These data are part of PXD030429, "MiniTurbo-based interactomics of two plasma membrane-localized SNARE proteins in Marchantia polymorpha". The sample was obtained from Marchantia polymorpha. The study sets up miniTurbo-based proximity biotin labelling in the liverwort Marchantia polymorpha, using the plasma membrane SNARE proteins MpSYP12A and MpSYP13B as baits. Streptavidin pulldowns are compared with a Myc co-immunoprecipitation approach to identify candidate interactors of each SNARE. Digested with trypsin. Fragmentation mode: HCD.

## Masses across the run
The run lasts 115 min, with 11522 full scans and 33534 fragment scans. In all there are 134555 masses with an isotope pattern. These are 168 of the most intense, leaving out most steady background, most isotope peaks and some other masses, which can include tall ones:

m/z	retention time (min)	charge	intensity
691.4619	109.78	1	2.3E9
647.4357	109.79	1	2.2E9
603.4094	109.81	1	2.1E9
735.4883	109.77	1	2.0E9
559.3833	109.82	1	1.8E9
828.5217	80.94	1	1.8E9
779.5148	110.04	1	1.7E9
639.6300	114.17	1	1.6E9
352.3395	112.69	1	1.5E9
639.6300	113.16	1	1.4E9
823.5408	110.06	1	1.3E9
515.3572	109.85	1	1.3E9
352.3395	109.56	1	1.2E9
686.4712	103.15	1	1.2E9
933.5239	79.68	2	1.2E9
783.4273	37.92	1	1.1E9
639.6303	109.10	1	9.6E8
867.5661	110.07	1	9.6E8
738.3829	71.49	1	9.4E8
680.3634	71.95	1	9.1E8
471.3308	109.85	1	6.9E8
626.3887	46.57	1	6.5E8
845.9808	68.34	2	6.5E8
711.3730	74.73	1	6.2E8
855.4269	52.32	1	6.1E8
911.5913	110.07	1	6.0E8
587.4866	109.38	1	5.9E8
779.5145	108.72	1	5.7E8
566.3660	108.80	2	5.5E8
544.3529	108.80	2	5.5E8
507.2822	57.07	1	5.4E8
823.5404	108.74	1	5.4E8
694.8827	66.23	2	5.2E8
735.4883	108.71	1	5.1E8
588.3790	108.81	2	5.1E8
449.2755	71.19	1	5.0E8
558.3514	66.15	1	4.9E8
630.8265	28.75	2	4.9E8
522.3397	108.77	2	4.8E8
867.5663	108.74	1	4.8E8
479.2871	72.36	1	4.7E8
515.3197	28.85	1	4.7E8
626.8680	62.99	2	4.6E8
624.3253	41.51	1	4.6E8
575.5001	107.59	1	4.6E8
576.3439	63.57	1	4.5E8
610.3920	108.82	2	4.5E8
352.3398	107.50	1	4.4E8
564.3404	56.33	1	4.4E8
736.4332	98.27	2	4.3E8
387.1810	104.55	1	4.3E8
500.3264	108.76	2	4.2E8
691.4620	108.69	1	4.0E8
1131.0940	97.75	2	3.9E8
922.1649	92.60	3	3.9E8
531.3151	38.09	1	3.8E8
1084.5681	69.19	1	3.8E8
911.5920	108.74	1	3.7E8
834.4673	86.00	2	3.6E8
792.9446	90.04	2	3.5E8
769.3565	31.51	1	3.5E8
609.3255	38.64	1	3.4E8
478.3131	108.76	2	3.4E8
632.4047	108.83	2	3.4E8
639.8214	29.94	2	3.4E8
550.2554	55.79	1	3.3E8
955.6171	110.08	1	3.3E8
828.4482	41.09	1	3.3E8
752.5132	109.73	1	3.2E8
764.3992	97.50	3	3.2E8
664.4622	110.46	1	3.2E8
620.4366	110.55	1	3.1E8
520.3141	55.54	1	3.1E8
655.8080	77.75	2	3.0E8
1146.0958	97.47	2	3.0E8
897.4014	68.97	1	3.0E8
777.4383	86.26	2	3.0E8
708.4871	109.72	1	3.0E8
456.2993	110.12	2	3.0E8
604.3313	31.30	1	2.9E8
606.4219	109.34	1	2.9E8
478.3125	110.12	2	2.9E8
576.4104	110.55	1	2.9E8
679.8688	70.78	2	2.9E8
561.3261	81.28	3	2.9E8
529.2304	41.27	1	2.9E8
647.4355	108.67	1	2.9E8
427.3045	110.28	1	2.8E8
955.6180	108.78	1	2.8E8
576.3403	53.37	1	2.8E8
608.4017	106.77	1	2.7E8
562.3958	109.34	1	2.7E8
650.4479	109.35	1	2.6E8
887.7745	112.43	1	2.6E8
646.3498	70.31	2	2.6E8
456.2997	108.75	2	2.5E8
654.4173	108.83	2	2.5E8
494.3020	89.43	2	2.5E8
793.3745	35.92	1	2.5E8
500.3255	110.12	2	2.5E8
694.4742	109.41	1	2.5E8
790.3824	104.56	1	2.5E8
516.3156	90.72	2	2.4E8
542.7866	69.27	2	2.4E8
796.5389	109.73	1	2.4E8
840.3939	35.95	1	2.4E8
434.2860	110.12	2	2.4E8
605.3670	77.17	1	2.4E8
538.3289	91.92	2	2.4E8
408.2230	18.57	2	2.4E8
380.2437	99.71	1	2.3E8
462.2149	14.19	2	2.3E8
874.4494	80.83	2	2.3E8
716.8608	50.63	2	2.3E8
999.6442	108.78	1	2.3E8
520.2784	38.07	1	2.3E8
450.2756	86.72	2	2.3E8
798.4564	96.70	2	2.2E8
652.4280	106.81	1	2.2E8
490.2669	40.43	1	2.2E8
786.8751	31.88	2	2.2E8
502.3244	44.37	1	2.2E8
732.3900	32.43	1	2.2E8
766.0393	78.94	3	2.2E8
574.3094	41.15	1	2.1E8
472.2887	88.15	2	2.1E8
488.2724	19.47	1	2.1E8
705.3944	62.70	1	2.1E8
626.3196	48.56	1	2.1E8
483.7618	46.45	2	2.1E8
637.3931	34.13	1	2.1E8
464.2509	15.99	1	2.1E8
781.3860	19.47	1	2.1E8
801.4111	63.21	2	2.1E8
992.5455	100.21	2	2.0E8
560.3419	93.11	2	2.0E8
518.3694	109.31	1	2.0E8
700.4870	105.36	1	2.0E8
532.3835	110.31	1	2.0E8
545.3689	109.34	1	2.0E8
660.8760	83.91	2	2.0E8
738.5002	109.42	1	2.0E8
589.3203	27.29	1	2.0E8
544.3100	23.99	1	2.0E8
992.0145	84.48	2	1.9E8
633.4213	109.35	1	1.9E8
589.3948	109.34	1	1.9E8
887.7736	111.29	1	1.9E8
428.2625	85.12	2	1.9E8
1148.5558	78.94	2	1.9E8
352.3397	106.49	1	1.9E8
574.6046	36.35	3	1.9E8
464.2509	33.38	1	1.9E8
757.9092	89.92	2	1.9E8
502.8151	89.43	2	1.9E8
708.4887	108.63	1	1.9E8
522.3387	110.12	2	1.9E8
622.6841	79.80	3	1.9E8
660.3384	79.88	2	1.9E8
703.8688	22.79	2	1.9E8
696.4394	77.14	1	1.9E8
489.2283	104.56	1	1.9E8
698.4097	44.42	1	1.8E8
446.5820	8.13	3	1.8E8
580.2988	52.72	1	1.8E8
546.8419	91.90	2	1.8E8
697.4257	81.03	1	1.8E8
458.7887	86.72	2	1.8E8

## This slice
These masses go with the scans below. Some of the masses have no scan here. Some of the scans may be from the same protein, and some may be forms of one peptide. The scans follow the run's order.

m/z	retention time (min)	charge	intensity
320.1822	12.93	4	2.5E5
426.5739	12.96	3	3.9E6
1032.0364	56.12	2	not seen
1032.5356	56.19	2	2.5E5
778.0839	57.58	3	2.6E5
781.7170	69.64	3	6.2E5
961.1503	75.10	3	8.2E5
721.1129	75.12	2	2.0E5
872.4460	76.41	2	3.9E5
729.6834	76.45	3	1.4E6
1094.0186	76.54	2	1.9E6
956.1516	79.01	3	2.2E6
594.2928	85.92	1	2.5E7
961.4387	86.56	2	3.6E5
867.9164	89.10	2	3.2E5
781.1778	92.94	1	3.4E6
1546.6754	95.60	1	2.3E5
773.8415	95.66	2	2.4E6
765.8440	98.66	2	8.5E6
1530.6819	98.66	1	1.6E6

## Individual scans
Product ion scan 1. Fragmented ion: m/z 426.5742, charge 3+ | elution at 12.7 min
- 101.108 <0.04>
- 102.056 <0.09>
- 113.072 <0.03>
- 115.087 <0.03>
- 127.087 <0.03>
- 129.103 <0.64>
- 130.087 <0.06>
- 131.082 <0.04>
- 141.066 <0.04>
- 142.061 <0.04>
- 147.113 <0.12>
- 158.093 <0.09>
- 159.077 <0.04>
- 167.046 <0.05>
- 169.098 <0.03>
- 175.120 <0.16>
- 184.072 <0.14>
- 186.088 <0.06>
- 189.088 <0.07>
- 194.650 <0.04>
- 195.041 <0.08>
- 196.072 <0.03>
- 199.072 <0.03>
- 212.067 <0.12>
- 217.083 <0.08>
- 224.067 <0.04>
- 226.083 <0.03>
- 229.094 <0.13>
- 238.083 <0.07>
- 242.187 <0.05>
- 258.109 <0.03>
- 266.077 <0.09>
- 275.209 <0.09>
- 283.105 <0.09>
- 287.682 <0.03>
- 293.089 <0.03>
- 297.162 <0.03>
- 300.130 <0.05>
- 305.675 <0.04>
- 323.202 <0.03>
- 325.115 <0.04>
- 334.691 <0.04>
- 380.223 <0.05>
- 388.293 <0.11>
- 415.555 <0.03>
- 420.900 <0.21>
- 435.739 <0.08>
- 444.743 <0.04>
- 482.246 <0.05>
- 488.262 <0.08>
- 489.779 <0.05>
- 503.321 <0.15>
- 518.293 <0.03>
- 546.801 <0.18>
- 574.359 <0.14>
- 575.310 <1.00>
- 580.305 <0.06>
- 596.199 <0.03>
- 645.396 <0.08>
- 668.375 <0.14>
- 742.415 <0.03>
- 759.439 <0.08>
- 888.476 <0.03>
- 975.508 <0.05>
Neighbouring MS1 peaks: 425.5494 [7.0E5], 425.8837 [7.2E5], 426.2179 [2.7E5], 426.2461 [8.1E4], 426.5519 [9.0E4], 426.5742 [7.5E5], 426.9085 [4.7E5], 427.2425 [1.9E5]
What each peak is:
- y(1) +R, 175.12
- y(6), 668.38
- y(6)++, 334.69
- y(9)++ +PGR, 489.78
- y(10)++ +G, 518.29
- y(11)++ +G, 546.80
- y(12)++ +G, 575.31
- b(7)++, 305.68
- y(1)-NH3, 158.09
- b(2)-NH3, 169.10
- b(3)-H2O++, 113.07
- b(7)-NH3++, 297.16
- a(1), 101.11
- p-NH3+++, 420.90
- E immonium, 102.06
Sequences that fit:
1. KGGGPGRPPVAER, 99%
Protein: BAT2 N-terminal domain-containing protein (AXG93_4291s1000, A0A176VQG3)

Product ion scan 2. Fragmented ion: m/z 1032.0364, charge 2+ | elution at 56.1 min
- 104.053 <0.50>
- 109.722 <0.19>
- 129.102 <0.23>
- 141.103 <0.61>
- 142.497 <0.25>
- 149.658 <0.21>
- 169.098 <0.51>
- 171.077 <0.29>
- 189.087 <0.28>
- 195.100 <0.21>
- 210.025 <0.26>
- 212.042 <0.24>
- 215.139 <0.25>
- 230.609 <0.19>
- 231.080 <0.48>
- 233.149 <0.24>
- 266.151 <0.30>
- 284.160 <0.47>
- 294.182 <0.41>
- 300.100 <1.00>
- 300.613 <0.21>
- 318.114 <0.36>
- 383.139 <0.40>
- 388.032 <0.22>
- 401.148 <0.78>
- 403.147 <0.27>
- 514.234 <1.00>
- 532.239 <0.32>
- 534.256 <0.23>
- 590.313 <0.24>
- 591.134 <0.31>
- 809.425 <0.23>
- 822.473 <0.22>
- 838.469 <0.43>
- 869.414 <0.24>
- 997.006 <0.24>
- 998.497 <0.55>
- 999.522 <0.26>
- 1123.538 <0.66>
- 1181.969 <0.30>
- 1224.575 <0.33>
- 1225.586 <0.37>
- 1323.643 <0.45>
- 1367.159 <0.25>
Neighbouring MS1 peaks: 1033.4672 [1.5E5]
What each peak is:
- y(13), 1123.54
- y(14) +T, 1224.58
- y(15) +V, 1323.64
- b(2) +AP, 169.10
- b(3) +P, 266.15
- b(9), 838.47
- y(1)-H2O, 129.10
- a(2), 141.10
- int. PVS, 284.16
- int. PPV, 294.18
- y(14) isotope, 1225.59
Sequences that fit:
1. APPVSSSIVTPTGGPGPGAGNNK selected as M+1, 60%
Protein: BAT2 N-terminal domain-containing protein (AXG93_4291s1000, A0A176VQG3), if the peptide is right

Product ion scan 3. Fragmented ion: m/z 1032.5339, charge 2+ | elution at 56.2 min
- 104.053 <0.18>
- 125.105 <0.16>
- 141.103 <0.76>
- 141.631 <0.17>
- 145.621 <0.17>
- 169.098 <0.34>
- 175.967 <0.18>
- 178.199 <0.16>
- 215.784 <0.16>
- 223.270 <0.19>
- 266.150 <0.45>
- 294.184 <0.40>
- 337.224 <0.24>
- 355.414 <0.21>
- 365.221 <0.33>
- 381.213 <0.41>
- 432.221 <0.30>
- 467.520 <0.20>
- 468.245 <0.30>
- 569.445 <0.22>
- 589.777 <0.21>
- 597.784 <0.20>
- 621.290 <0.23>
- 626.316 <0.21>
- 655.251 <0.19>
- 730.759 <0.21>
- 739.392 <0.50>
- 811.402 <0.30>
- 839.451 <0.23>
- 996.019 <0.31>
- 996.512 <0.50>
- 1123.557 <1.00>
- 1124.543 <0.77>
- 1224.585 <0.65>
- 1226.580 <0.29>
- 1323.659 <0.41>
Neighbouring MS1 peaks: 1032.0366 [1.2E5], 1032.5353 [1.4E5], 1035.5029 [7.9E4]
What each peak is:
- y(4), 432.22
- y(9), 811.40
- y(13), 1123.56
- y(14) +T, 1224.59
- y(15) +V, 1323.66
- y(22)++, 996.02
- b(2) +AP, 169.10
- b(3) +P, 266.15
- b(4) +V, 365.22
- b(7) +SSS, 626.32
- b(8) +I, 739.39
- a(2), 141.10
- a(4), 337.22
- int. PPV, 294.18
- int. PPVS, 381.21
- int. PPVSS, 468.25
- y(22)++ isotope, 996.51
Sequences that fit:
1. APPVSSSIVTPTGGPGPGAGNNK selected as M+2, 90%
Protein: BAT2 N-terminal domain-containing protein (AXG93_4291s1000, A0A176VQG3)

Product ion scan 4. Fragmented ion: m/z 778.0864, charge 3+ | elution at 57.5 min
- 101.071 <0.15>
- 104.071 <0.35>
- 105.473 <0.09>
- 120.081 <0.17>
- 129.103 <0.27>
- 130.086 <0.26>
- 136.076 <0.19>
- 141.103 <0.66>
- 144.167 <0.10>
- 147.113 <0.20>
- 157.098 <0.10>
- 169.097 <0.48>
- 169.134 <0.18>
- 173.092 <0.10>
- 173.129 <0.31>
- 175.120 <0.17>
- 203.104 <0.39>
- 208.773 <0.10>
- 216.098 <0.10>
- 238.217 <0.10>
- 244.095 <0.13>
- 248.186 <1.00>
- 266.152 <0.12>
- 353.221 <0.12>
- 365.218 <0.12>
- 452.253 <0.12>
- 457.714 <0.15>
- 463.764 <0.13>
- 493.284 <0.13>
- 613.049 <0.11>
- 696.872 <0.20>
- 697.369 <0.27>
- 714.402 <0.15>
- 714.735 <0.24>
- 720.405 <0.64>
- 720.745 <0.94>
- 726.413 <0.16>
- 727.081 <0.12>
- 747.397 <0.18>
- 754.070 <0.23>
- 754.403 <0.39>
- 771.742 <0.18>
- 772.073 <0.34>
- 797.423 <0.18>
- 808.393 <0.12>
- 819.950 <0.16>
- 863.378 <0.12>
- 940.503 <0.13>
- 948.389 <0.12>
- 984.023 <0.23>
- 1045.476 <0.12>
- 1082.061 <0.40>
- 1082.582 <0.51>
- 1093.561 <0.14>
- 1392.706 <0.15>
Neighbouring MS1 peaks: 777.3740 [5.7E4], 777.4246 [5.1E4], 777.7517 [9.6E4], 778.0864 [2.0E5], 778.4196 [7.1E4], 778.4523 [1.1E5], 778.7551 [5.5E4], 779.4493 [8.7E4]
What each peak is:
- y(1) +R, 175.12
- y(9)++, 463.76
- y(15)++, 696.87
- y(16)++ +T, 747.40
- y(20)++, 940.50
- y(21)++ +S, 984.02
- y(24)+++ +PPV, 754.07
- b(2) +AP, 169.10
- b(3) +P, 266.15
- b(4) +V, 365.22
- b(5) +S, 452.25
- a(2), 141.10
- p-H2O+++, 771.74
- p-NH3+++, 772.07
- int. TGG, 216.10
- y(15)++ isotope, 697.37
- y(24)+++ isotope, 754.40
Sequences that fit:
1. APPVSSSIVTPTGGPGPGAGNNKLR selected as M+1, 90%
Protein: BAT2 N-terminal domain-containing protein (AXG93_4291s1000, A0A176VQG3)

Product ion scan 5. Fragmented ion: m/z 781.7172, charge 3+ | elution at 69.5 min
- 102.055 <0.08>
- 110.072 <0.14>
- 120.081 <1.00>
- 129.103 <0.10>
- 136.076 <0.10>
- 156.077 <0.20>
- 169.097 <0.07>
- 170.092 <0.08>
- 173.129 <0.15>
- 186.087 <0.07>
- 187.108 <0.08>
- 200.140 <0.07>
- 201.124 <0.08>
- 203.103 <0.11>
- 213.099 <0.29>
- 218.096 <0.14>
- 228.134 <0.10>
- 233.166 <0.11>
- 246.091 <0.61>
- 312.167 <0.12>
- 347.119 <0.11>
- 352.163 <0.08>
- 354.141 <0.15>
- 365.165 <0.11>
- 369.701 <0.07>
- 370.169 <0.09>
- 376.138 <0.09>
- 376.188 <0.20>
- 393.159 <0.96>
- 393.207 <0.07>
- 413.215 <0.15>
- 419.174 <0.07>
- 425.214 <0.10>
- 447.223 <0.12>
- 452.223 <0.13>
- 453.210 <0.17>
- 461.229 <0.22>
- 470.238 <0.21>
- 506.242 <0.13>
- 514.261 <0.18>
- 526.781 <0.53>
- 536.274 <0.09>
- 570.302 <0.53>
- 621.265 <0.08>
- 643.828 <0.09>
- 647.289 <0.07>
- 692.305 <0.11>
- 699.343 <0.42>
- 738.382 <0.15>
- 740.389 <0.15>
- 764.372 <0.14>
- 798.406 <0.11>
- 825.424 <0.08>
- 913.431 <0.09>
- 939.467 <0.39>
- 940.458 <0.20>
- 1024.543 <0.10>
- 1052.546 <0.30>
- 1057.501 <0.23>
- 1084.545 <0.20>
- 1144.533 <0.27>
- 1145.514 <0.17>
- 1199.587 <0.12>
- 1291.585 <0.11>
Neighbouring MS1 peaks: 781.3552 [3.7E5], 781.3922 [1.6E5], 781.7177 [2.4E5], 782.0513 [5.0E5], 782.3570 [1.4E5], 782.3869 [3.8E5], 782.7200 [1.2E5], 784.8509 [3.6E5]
What each peak is:
- y(1) +H, 156.08
- y(2) +G, 213.10
- y(3) +V, 312.17
- y(4) +T, 413.22
- y(5) +T, 514.26
- y(7) +GQ, 699.34
- y(8) +V, 798.41
- y(9) +D, 913.43
- y(11) +GS, 1057.50
- y(12) +S, 1144.53
- y(13) +F, 1291.59
- b(5), 570.30
- b(7) +PA, 738.38
- b(7)++, 369.70
- b(8) +S, 825.42
- b(9) +N, 939.47
- b(9)++, 470.24
- b(10) +L, 1052.55
- b(10)++, 526.78
- b(12)++ +FS, 643.83
- b(9)-H2O++, 461.23
- b(15)-H2O++, 764.37
- int. PA, 169.10
- int. TV-CO, 173.13
- int. GQ, 186.09
- int. NI-CO, 200.14
- int. TV, 201.12
- int. TT, 203.10
- int. NI, 228.13
- int. SGSD, 347.12
- E immonium, 102.06
- H immonium, 110.07
- F immonium, 120.08
Sequences that fit:
1. RNIGEPASNLFSGSDVGQTTVGH, 99%
Protein: BAT2 N-terminal domain-containing protein (AXG93_4291s1000, A0A176VQG3)

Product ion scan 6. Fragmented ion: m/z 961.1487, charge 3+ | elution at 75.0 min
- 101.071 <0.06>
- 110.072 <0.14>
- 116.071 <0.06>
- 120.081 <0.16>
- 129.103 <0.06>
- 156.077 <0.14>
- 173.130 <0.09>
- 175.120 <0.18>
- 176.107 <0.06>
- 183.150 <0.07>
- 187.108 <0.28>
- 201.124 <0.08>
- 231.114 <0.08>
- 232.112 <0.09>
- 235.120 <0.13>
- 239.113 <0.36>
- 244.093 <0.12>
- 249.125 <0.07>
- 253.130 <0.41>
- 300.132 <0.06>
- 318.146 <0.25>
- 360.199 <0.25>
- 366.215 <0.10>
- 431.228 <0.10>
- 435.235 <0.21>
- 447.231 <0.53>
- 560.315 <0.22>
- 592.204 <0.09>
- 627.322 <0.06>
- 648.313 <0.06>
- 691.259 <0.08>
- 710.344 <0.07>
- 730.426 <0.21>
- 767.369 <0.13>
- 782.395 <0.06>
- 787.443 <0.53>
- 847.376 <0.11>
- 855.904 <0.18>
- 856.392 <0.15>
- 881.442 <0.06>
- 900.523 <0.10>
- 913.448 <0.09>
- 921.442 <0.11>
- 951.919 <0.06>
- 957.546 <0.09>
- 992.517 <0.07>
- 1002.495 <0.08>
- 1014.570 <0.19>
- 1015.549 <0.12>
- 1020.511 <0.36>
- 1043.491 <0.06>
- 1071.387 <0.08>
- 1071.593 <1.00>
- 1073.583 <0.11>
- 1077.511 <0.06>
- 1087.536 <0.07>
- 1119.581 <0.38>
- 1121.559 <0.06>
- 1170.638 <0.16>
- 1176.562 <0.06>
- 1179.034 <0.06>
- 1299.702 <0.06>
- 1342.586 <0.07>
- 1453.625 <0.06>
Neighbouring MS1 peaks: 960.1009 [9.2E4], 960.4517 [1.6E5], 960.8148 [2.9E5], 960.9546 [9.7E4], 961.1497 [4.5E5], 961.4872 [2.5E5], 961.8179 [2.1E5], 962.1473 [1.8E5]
What each peak is:
- y(1) +R, 175.12
- y(3) +GQ, 360.20
- y(4) +S, 447.23
- y(5) +I, 560.32
- y(7) +GI, 730.43
- y(8) +G, 787.44
- y(9) +L, 900.52
- y(10) +G, 957.55
- y(11) +G, 1014.57
- y(12) +G, 1071.59
- y(14) +EV, 1299.70
- y(29)+++, 881.44
- b(2) +HT, 239.11
- b(4) +PV, 435.24
- b(7) +STS, 710.34
- b(8) +G, 767.37
- b(10) +PG, 921.44
- b(11) +V, 1020.51
- b(12) +V, 1119.58
- b(11)-H2O, 1002.50
- b(18)-NH3++, 847.38
- a(11), 992.52
- int. IS-CO, 173.13
- int. VS, 187.11
- int. IS, 201.12
- int. NE, 244.09
- Q immonium, 101.07
- H immonium, 110.07
Sequences that fit:
1. HTPVSTSGPGVVGM[Oxidation]SGNEVGGGLGGIISGQR selected as M+1, 98%
Protein: BAT2 N-terminal domain-containing protein (AXG93_4291s1000, A0A176VQG3)

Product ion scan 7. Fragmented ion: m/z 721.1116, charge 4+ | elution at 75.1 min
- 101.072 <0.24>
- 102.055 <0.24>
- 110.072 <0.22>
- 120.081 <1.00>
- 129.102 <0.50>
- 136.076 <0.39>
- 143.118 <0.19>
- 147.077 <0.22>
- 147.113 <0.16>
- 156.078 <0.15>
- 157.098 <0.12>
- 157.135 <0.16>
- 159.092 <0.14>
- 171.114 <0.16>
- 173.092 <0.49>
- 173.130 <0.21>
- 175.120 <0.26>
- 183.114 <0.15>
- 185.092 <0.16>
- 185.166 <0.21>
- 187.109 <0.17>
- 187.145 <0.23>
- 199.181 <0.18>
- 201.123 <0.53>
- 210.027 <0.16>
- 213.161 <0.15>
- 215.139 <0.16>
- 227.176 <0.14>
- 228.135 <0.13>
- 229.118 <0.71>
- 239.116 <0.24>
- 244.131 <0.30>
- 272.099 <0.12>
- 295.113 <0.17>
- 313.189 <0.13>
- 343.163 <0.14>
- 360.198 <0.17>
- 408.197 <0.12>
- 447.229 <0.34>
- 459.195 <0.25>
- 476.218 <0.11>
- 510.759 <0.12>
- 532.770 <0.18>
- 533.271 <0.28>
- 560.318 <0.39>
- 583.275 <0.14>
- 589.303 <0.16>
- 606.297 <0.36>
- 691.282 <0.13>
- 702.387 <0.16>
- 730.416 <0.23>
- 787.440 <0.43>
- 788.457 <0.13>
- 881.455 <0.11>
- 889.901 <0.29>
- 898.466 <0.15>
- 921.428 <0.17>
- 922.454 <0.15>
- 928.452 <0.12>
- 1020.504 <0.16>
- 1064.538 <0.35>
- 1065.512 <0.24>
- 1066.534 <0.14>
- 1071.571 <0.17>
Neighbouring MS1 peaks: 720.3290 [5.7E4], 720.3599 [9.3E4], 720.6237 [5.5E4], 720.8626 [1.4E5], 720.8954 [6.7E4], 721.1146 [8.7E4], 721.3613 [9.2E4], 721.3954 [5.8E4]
What each peak is:
- y(1) +R, 175.12
- y(3) +GQ, 360.20
- y(4) +S, 447.23
- y(5) +I, 560.32
- y(7) +GI, 730.42
- y(8) +G, 787.44
- y(12), 1071.57
- b(2) +HT, 239.12
- b(10), 921.43
- b(11) +V, 1020.50
- b(11)++, 510.76
- y(20)-NH3++, 922.45
- int. GGL, 228.14
- int. NEV, 343.16
- Q immonium, 101.07
- E immonium, 102.06
- H immonium, 110.07
Sequences that fit:
1. HTPVSTSGPGVVGM[Oxidation]SGNEVGGGLGGIISGQR selected as M+1, 70%
2. HTPVSTSGPGVVGM[Oxidation]SGN[Deamidated]EVGGGLGGIISGQR, 15%
The extra dalton could be deamidation or an isotope peak.
Protein: BAT2 N-terminal domain-containing protein (AXG93_4291s1000, A0A176VQG3)

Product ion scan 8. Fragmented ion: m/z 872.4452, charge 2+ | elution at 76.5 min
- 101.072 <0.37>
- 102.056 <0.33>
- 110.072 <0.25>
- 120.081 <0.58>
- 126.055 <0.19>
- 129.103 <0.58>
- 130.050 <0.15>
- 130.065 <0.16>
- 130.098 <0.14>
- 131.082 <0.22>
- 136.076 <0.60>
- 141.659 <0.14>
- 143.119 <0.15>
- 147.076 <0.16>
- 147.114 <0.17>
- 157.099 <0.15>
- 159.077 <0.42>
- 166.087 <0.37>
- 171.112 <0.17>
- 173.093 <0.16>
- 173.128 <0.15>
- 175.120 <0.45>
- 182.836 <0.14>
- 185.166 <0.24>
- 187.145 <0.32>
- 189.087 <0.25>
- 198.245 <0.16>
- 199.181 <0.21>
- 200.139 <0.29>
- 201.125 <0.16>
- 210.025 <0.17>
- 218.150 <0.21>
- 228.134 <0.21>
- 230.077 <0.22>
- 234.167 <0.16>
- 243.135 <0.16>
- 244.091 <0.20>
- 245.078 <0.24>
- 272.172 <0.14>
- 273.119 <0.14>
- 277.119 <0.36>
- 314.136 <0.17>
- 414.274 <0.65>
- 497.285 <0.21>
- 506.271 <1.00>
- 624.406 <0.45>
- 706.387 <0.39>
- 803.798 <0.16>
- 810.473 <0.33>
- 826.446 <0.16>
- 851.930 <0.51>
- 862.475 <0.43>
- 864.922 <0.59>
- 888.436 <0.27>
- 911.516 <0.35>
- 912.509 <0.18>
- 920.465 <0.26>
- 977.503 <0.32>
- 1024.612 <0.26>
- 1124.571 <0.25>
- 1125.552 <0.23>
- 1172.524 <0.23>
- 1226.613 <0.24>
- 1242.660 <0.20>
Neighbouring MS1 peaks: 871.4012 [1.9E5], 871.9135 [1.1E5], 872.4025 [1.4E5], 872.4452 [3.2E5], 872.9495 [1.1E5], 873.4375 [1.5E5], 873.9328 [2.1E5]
What each peak is:
- y(1) +K, 147.11
- y(2) +A, 218.15
- y(4) +PV, 414.27
- y(6) +PL, 624.41
- y(8) +GE, 810.47
- y(9) +T, 911.52
- y(10) +L, 1024.61
- y(12) +SM, 1242.66
- b(2) +SA, 159.08
- y(1)-H2O, 129.10
- y(2)-H2O, 200.14
- y(2)-NH3, 201.13
- a(2), 131.08
- E immonium, 102.06
Sequences that fit:
1. SAVDESMLTGEPLPVAK, 99%
Protein: HMA domain-containing protein (AXG93_1842s1210, A0A176WGY2)
Apparently also in the isolation window: SANDETFDGVSLPAYR, 2+, precursor 871.40. Ions: y(1) 175.12, b(3) 273.12, y(4) 506.27, y(6) 706.39, y(8) 862.48, y(9) 977.50, y(10) 1124.57

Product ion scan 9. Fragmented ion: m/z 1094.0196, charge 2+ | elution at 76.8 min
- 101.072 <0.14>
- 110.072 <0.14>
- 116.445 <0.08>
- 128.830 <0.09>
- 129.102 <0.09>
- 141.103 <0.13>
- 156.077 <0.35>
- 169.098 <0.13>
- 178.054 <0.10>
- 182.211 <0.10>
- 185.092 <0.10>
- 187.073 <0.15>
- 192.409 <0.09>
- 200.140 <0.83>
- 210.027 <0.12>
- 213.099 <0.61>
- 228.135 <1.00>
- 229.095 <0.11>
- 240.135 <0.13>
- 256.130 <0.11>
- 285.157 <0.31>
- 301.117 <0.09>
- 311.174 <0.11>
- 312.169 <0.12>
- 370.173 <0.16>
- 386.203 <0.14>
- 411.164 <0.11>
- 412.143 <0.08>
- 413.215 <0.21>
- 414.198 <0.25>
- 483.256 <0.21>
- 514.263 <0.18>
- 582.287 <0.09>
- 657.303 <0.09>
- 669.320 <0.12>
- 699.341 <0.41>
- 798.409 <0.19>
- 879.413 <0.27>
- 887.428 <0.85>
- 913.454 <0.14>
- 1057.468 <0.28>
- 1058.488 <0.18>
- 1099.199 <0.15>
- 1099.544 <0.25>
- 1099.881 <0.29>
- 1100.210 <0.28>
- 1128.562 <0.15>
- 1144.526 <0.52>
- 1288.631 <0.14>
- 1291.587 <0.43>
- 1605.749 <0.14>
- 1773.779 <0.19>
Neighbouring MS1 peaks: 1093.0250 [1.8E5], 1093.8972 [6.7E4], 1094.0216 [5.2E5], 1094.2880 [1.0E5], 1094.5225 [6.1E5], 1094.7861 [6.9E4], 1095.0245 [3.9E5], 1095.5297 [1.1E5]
Compared with scan 5, the neutral mass is about 156.11 Da lighter. Shared peaks include that scan's y(2), y(3), y(4), y(5), y(7), y(8), y(12) and y(13). Shifted by that mass: that scan's b(5) to 414.20 (b(4) here), b(7) to 582.29 (b(6) here), b(8) to 669.32 (b(7) here).
What each peak is:
- y(1) +H, 156.08
- y(2) +G, 213.10
- y(3) +V, 312.17
- y(4) +T, 413.22
- y(5) +T, 514.26
- y(7) +GQ, 699.34
- y(8) +V, 798.41
- y(12), 1144.53
- y(13) +F, 1291.59
- y(16) +SNL, 1605.75
- y(18)++ +PA, 887.43
- b(2) +NI, 228.14
- b(3) +G, 285.16
- b(4) +E, 414.20
- b(6) +PA, 582.29
- b(7) +S, 669.32
- b(9)-NH3, 879.41
- a(2), 200.14
- a(4), 386.20
- int. PA-CO, 141.10
- int. PA, 169.10
- int. GE, 187.07
- int. PAS, 256.13
- int. PASN, 370.17
- int. PASNL, 483.26
- Q immonium, 101.07
- H immonium, 110.07
Sequences that fit:
1. NIGEPASNLFSGSDVGQTTVGH, 99%
Protein: BAT2 N-terminal domain-containing protein (AXG93_4291s1000, A0A176VQG3)

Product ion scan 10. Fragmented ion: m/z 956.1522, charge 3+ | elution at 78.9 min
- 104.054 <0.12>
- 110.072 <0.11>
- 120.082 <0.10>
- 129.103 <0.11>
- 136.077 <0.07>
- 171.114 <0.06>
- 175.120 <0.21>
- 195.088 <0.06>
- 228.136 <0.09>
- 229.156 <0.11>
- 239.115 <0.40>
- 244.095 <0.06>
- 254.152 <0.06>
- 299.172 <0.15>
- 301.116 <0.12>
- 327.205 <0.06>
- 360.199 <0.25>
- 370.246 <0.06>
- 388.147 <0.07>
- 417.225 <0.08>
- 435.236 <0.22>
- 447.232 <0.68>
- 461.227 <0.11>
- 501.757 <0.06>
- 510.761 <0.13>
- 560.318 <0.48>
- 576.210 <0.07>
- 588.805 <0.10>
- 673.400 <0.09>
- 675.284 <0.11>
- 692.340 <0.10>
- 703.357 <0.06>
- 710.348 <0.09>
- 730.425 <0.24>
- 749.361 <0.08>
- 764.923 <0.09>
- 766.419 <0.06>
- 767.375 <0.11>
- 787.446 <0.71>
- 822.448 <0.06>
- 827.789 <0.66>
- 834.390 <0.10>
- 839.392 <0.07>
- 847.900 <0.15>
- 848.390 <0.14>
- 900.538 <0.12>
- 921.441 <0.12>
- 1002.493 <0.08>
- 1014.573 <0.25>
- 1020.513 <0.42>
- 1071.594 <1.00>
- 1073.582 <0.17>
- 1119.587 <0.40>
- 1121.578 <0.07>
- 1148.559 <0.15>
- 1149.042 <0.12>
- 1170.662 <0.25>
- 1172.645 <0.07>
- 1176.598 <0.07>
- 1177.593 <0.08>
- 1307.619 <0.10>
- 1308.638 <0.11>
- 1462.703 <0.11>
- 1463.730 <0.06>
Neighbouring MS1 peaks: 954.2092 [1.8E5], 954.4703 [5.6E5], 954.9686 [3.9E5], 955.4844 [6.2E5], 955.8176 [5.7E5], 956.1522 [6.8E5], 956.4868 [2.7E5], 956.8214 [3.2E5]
What each peak is:
- y(1) +R, 175.12
- y(3) +GQ, 360.20
- y(4) +S, 447.23
- y(5) +I, 560.32
- y(6) +I, 673.40
- y(7) +G, 730.43
- y(8) +G, 787.45
- y(9) +L, 900.54
- y(11) +GG, 1014.57
- y(12) +G, 1071.59
- y(13) +V, 1170.66
- y(25)++, 1121.58
- b(2) +HT, 239.12
- b(4) +PV, 435.24
- b(7) +STS, 710.35
- b(8) +G, 767.38
- b(10) +PG, 921.44
- b(10)++, 461.23
- b(11) +V, 1020.51
- b(11)++, 510.76
- b(12) +V, 1119.59
- b(13) +G, 1176.60
- b(13)++, 588.81
- b(18)++, 847.90
- b(4)-H2O, 417.23
- b(7)-H2O, 692.34
- b(8)-H2O, 749.36
- b(11)-H2O++, 501.76
- b(18)-NH3++, 839.39
- int. GL, 171.11
- int. GGL, 228.14
- int. NE, 244.10
- int. PGV, 254.15
- int. GNE, 301.12
- int. SGNE, 388.15
- M immonium, 104.05
- H immonium, 110.07
- b(13) isotope, 1177.59
Sequences that fit:
1. HTPVSTSGPGVVGMSGNEVGGGLGGIISGQR selected as M+2, 98%
Protein: BAT2 N-terminal domain-containing protein (AXG93_4291s1000, A0A176VQG3)

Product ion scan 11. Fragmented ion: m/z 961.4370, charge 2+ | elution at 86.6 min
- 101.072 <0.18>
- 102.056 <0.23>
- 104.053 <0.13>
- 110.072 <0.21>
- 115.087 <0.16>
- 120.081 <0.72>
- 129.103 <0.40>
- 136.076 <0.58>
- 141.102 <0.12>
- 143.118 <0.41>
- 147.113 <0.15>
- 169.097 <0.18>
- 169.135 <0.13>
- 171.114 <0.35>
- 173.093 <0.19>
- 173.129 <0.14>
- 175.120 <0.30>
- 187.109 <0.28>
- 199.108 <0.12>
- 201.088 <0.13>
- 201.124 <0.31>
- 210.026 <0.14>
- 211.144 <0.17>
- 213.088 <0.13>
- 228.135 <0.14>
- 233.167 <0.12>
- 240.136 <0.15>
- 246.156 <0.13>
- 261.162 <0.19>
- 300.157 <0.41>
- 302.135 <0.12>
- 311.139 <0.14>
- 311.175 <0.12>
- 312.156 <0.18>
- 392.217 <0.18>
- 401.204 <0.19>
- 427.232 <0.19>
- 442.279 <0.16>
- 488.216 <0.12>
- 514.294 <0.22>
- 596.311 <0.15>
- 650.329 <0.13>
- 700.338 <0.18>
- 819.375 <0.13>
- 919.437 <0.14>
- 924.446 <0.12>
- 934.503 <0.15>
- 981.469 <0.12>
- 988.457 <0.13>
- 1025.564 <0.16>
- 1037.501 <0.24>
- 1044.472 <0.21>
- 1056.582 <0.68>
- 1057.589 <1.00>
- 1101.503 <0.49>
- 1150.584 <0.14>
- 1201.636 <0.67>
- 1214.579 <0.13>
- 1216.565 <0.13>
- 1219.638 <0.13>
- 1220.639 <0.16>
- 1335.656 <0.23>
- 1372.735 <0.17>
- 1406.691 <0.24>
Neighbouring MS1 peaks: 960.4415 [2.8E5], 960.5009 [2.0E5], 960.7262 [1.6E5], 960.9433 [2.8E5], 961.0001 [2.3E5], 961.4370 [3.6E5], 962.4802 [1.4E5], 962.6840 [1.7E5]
What each peak is:
- y(1) +K, 147.11
- y(4) +GTS, 392.22
- y(6) +GF, 596.31
- y(10), 1044.47
- y(11) +G, 1101.50
- y(12) +L, 1214.58
- b(2) +GL, 171.11
- b(3) +E, 300.16
- b(5) +MG, 488.22
- b(8) +SML, 819.38
- y(1)-H2O, 129.10
- y(11)-CH4SO, 1037.50
- y(12)-CH4SO, 1150.58
- a(2), 143.12
- int. LGG, 228.14
- E immonium, 102.06
- M immonium, 104.05
- F immonium, 120.08
Sequences that fit:
1. GLEMGSMLGGPM[Oxidation]FGFGTSK selected as M+2, 90%
Protein: BAT2 N-terminal domain-containing protein (AXG93_4291s1000, A0A176VQG3)

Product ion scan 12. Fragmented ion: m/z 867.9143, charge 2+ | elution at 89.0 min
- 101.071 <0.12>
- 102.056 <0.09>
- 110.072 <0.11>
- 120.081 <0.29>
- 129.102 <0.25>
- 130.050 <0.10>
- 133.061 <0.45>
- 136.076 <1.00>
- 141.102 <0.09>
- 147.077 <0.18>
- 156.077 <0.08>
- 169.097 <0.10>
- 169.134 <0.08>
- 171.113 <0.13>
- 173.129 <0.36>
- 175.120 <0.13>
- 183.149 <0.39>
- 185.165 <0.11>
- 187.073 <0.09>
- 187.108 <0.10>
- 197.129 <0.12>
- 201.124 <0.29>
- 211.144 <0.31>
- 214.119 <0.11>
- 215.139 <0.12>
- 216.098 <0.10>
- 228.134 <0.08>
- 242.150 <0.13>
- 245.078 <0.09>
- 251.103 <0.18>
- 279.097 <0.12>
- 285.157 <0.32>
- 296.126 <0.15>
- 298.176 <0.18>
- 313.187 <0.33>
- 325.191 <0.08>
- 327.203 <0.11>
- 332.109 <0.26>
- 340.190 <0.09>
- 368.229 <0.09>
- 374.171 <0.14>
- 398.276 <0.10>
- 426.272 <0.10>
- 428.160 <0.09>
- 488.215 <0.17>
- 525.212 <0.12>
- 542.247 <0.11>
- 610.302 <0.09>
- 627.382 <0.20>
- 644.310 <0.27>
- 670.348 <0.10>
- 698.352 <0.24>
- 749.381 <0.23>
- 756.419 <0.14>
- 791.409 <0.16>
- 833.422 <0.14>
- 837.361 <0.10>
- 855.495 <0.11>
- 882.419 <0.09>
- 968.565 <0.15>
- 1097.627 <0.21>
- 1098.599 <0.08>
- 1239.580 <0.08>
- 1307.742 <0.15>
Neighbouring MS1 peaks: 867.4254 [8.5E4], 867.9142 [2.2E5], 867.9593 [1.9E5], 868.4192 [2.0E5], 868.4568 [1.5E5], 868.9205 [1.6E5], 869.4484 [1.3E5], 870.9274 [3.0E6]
What each peak is:
- y(1) +N, 133.06
- y(2) +Y, 296.13
- y(7), 837.36
- b(2) +TV, 201.12
- b(3) +P, 298.18
- y(2)-NH3, 279.10
- a(2), 173.13
- int. SED, 332.11
- int. PFE, 374.17
- int. PFEN, 488.22
- int. PISED, 542.25
- int. PLPFEN, 698.35
- E immonium, 102.06
- F immonium, 120.08
- Y immonium, 136.08
Sequences that fit:
1. TVPLPFENPISEDYN, 70%
Protein: Uncharacterized protein (AXG93_2958s1300, A0A176VFS9), if the peptide is right

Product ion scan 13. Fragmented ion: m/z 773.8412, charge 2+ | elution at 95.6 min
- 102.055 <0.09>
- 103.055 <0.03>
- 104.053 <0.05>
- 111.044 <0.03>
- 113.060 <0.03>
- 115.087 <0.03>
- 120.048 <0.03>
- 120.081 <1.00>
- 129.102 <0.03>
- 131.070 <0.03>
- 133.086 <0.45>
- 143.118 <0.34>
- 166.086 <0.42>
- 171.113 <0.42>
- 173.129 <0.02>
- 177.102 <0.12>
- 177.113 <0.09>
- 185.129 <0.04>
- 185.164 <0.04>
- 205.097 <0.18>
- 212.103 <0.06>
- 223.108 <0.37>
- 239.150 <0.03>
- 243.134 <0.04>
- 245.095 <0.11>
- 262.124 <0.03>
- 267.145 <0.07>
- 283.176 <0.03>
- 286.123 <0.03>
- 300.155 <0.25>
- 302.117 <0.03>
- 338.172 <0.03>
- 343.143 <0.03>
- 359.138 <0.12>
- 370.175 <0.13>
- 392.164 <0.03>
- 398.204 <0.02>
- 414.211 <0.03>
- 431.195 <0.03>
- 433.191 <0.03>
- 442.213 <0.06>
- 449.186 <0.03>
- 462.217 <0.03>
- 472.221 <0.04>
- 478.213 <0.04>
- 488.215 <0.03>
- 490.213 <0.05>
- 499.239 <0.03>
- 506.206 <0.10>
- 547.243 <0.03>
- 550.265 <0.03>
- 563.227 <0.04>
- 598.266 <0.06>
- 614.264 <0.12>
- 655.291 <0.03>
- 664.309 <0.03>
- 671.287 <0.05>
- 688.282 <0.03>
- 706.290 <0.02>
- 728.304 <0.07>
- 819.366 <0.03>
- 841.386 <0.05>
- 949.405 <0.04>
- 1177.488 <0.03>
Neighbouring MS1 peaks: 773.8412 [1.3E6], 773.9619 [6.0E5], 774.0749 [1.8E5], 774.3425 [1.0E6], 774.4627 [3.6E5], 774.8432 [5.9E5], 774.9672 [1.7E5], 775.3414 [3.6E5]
What each peak is:
- y(1) +F, 166.09
- y(2) +G, 223.11
- y(3) +F, 370.18
- y(5) +PM[Oxidation], 614.26
- y(6) +G, 671.29
- y(7) +G, 728.30
- y(8) +L, 841.39
- b(2) +GL, 171.11
- b(3) +E, 300.16
- b(4) +M, 431.20
- b(5) +G, 488.22
- b(7) +SM, 706.29
- b(8) +L, 819.37
- b(12), 1177.49
- y(2)-H2O, 205.10
- y(5)-CH4SO, 550.27
- y(7)-CH4SO, 664.31
- b(7)-H2O, 688.28
- a(2), 143.12
- int. GGP, 212.10
- int. LE, 243.13
- int. PM[Oxidation], 245.10
- int. GPM[Oxidation], 302.12
- int. GGPM[Oxidation], 359.14
- int. PM[Oxidation]F, 392.16
- int. GPM[Oxidation]F, 449.19
- E immonium, 102.06
- M immonium, 104.05
- F immonium, 120.08
Sequences that fit:
1. GLEMGSMLGGPM[Oxidation]FGF, 99%
Protein: BAT2 N-terminal domain-containing protein (AXG93_4291s1000, A0A176VQG3)

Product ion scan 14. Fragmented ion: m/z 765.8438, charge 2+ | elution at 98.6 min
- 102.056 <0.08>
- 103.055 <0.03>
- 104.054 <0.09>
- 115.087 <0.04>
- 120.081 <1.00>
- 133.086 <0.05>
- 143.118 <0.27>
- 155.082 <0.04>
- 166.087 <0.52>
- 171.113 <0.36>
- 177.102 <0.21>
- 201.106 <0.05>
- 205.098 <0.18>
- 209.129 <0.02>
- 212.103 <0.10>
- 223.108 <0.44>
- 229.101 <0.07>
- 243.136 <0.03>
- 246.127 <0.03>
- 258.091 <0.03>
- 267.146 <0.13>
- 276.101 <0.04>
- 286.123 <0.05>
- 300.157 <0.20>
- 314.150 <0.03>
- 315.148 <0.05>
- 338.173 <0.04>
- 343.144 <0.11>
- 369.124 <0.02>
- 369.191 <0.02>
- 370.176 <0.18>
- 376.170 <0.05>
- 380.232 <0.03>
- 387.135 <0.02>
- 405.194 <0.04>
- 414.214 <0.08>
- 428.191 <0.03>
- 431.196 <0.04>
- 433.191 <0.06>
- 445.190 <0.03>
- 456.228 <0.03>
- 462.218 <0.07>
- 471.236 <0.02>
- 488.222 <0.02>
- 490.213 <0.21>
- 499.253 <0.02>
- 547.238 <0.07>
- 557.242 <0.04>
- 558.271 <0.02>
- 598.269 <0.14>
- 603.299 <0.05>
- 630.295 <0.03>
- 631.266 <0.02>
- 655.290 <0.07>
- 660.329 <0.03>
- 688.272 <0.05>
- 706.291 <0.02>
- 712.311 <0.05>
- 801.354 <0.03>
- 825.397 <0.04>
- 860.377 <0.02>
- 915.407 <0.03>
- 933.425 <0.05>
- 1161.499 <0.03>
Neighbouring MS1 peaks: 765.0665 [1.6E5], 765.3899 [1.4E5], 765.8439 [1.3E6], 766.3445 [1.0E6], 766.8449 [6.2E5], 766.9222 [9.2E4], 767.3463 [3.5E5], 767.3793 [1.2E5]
Relative to scan 13, this peptide measures about 15.99 Da lighter. Recurring here: scan 13's b(2), b(3), b(4), b(5), b(7), y(1), y(2) and y(3). Moved by the same mass: that scan's b(12) to 1161.50, y(5) to 598.27, y(6) to 655.29, y(7) to 712.31, y(8) to 825.40.
What each peak is:
- y(1) +F, 166.09
- y(2) +G, 223.11
- y(3) +F, 370.18
- y(5) +PM, 598.27
- y(6) +G, 655.29
- y(7) +G, 712.31
- y(8) +L, 825.40
- b(2) +GL, 171.11
- b(3) +E, 300.16
- b(4) +M, 431.20
- b(5) +G, 488.22
- b(7) +SM, 706.29
- b(10) +LGG, 933.43
- b(12) +PM, 1161.50
- y(2)-H2O, 205.10
- b(6)-H2O, 557.24
- b(7)-H2O, 688.27
- b(10)-H2O, 915.41
- a(2), 143.12
- int. GP, 155.08
- int. PM-CO, 201.11
- int. GGP, 212.10
- int. PM, 229.10
- int. LE, 243.14
- int. MGS-H2O, 258.09
- int. MGS, 276.10
- int. GPM, 286.12
- int. GGPM, 343.14
- int. PMF, 376.17
- int. GPMF, 433.19
- E immonium, 102.06
- M immonium, 104.05
- F immonium, 120.08
Sequences that fit:
1. GLEMGSMLGGPMFGF, 99%
Protein: BAT2 N-terminal domain-containing protein (AXG93_4291s1000, A0A176VQG3)

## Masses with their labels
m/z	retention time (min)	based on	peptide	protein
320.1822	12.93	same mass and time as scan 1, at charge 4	KGGGPGRPPVAER	BAT2 N-terminal domain-containing protein (A0A176VQG3)
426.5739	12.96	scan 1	KGGGPGRPPVAER	BAT2 N-terminal domain-containing protein (A0A176VQG3)
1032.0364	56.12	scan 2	APPVSSSIVTPTGGPGPGAGNNK selected as M+1 (uncertain)	BAT2 N-terminal domain-containing protein (A0A176VQG3), if the peptide is right
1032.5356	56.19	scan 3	APPVSSSIVTPTGGPGPGAGNNK selected as M+2	BAT2 N-terminal domain-containing protein (A0A176VQG3)
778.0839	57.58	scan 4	APPVSSSIVTPTGGPGPGAGNNKLR selected as M+1	BAT2 N-terminal domain-containing protein (A0A176VQG3)
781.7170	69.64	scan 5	RNIGEPASNLFSGSDVGQTTVGH	BAT2 N-terminal domain-containing protein (A0A176VQG3)
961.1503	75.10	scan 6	HTPVSTSGPGVVGM[Oxidation]SGNEVGGGLGGIISGQR selected as M+1	BAT2 N-terminal domain-containing protein (A0A176VQG3)
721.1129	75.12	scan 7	HTPVSTSGPGVVGM[Oxidation]SGNEVGGGLGGIISGQR selected as M+1 (uncertain)	BAT2 N-terminal domain-containing protein (A0A176VQG3)
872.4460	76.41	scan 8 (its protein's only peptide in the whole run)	SAVDESMLTGEPLPVAK	HMA domain-containing protein (A0A176WGY2) (rests on one peptide)
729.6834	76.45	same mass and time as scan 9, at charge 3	NIGEPASNLFSGSDVGQTTVGH	BAT2 N-terminal domain-containing protein (A0A176VQG3)
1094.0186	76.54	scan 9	NIGEPASNLFSGSDVGQTTVGH	BAT2 N-terminal domain-containing protein (A0A176VQG3)
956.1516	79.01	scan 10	HTPVSTSGPGVVGMSGNEVGGGLGGIISGQR selected as M+2	BAT2 N-terminal domain-containing protein (A0A176VQG3)
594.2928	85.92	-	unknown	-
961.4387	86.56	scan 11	GLEMGSMLGGPM[Oxidation]FGFGTSK selected as M+2	BAT2 N-terminal domain-containing protein (A0A176VQG3)
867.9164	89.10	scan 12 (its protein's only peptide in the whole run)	TVPLPFENPISEDYN (uncertain)	Uncharacterized protein (A0A176VFS9), if the peptide is right (rests on one peptide)
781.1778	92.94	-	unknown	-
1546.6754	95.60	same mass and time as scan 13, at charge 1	GLEMGSMLGGPM[Oxidation]FGF	BAT2 N-terminal domain-containing protein (A0A176VQG3)
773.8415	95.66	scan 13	GLEMGSMLGGPM[Oxidation]FGF	BAT2 N-terminal domain-containing protein (A0A176VQG3)
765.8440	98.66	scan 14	GLEMGSMLGGPMFGF	BAT2 N-terminal domain-containing protein (A0A176VQG3)
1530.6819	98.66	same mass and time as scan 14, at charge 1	GLEMGSMLGGPMFGF	BAT2 N-terminal domain-containing protein (A0A176VQG3)

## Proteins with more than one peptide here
- Scans 1, 3, 4, 5, 6, 7, 9, 10, 11, 13 and 14: 8 peptides of BAT2 N-terminal domain-containing protein (AXG93_4291s1000, A0A176VQG3). These scans cover residues 2440-2458, 2564-2594, 2737-2761, 2858-2870 and 2899-2921 of its 2921 residues. Scan 2 may belong here too.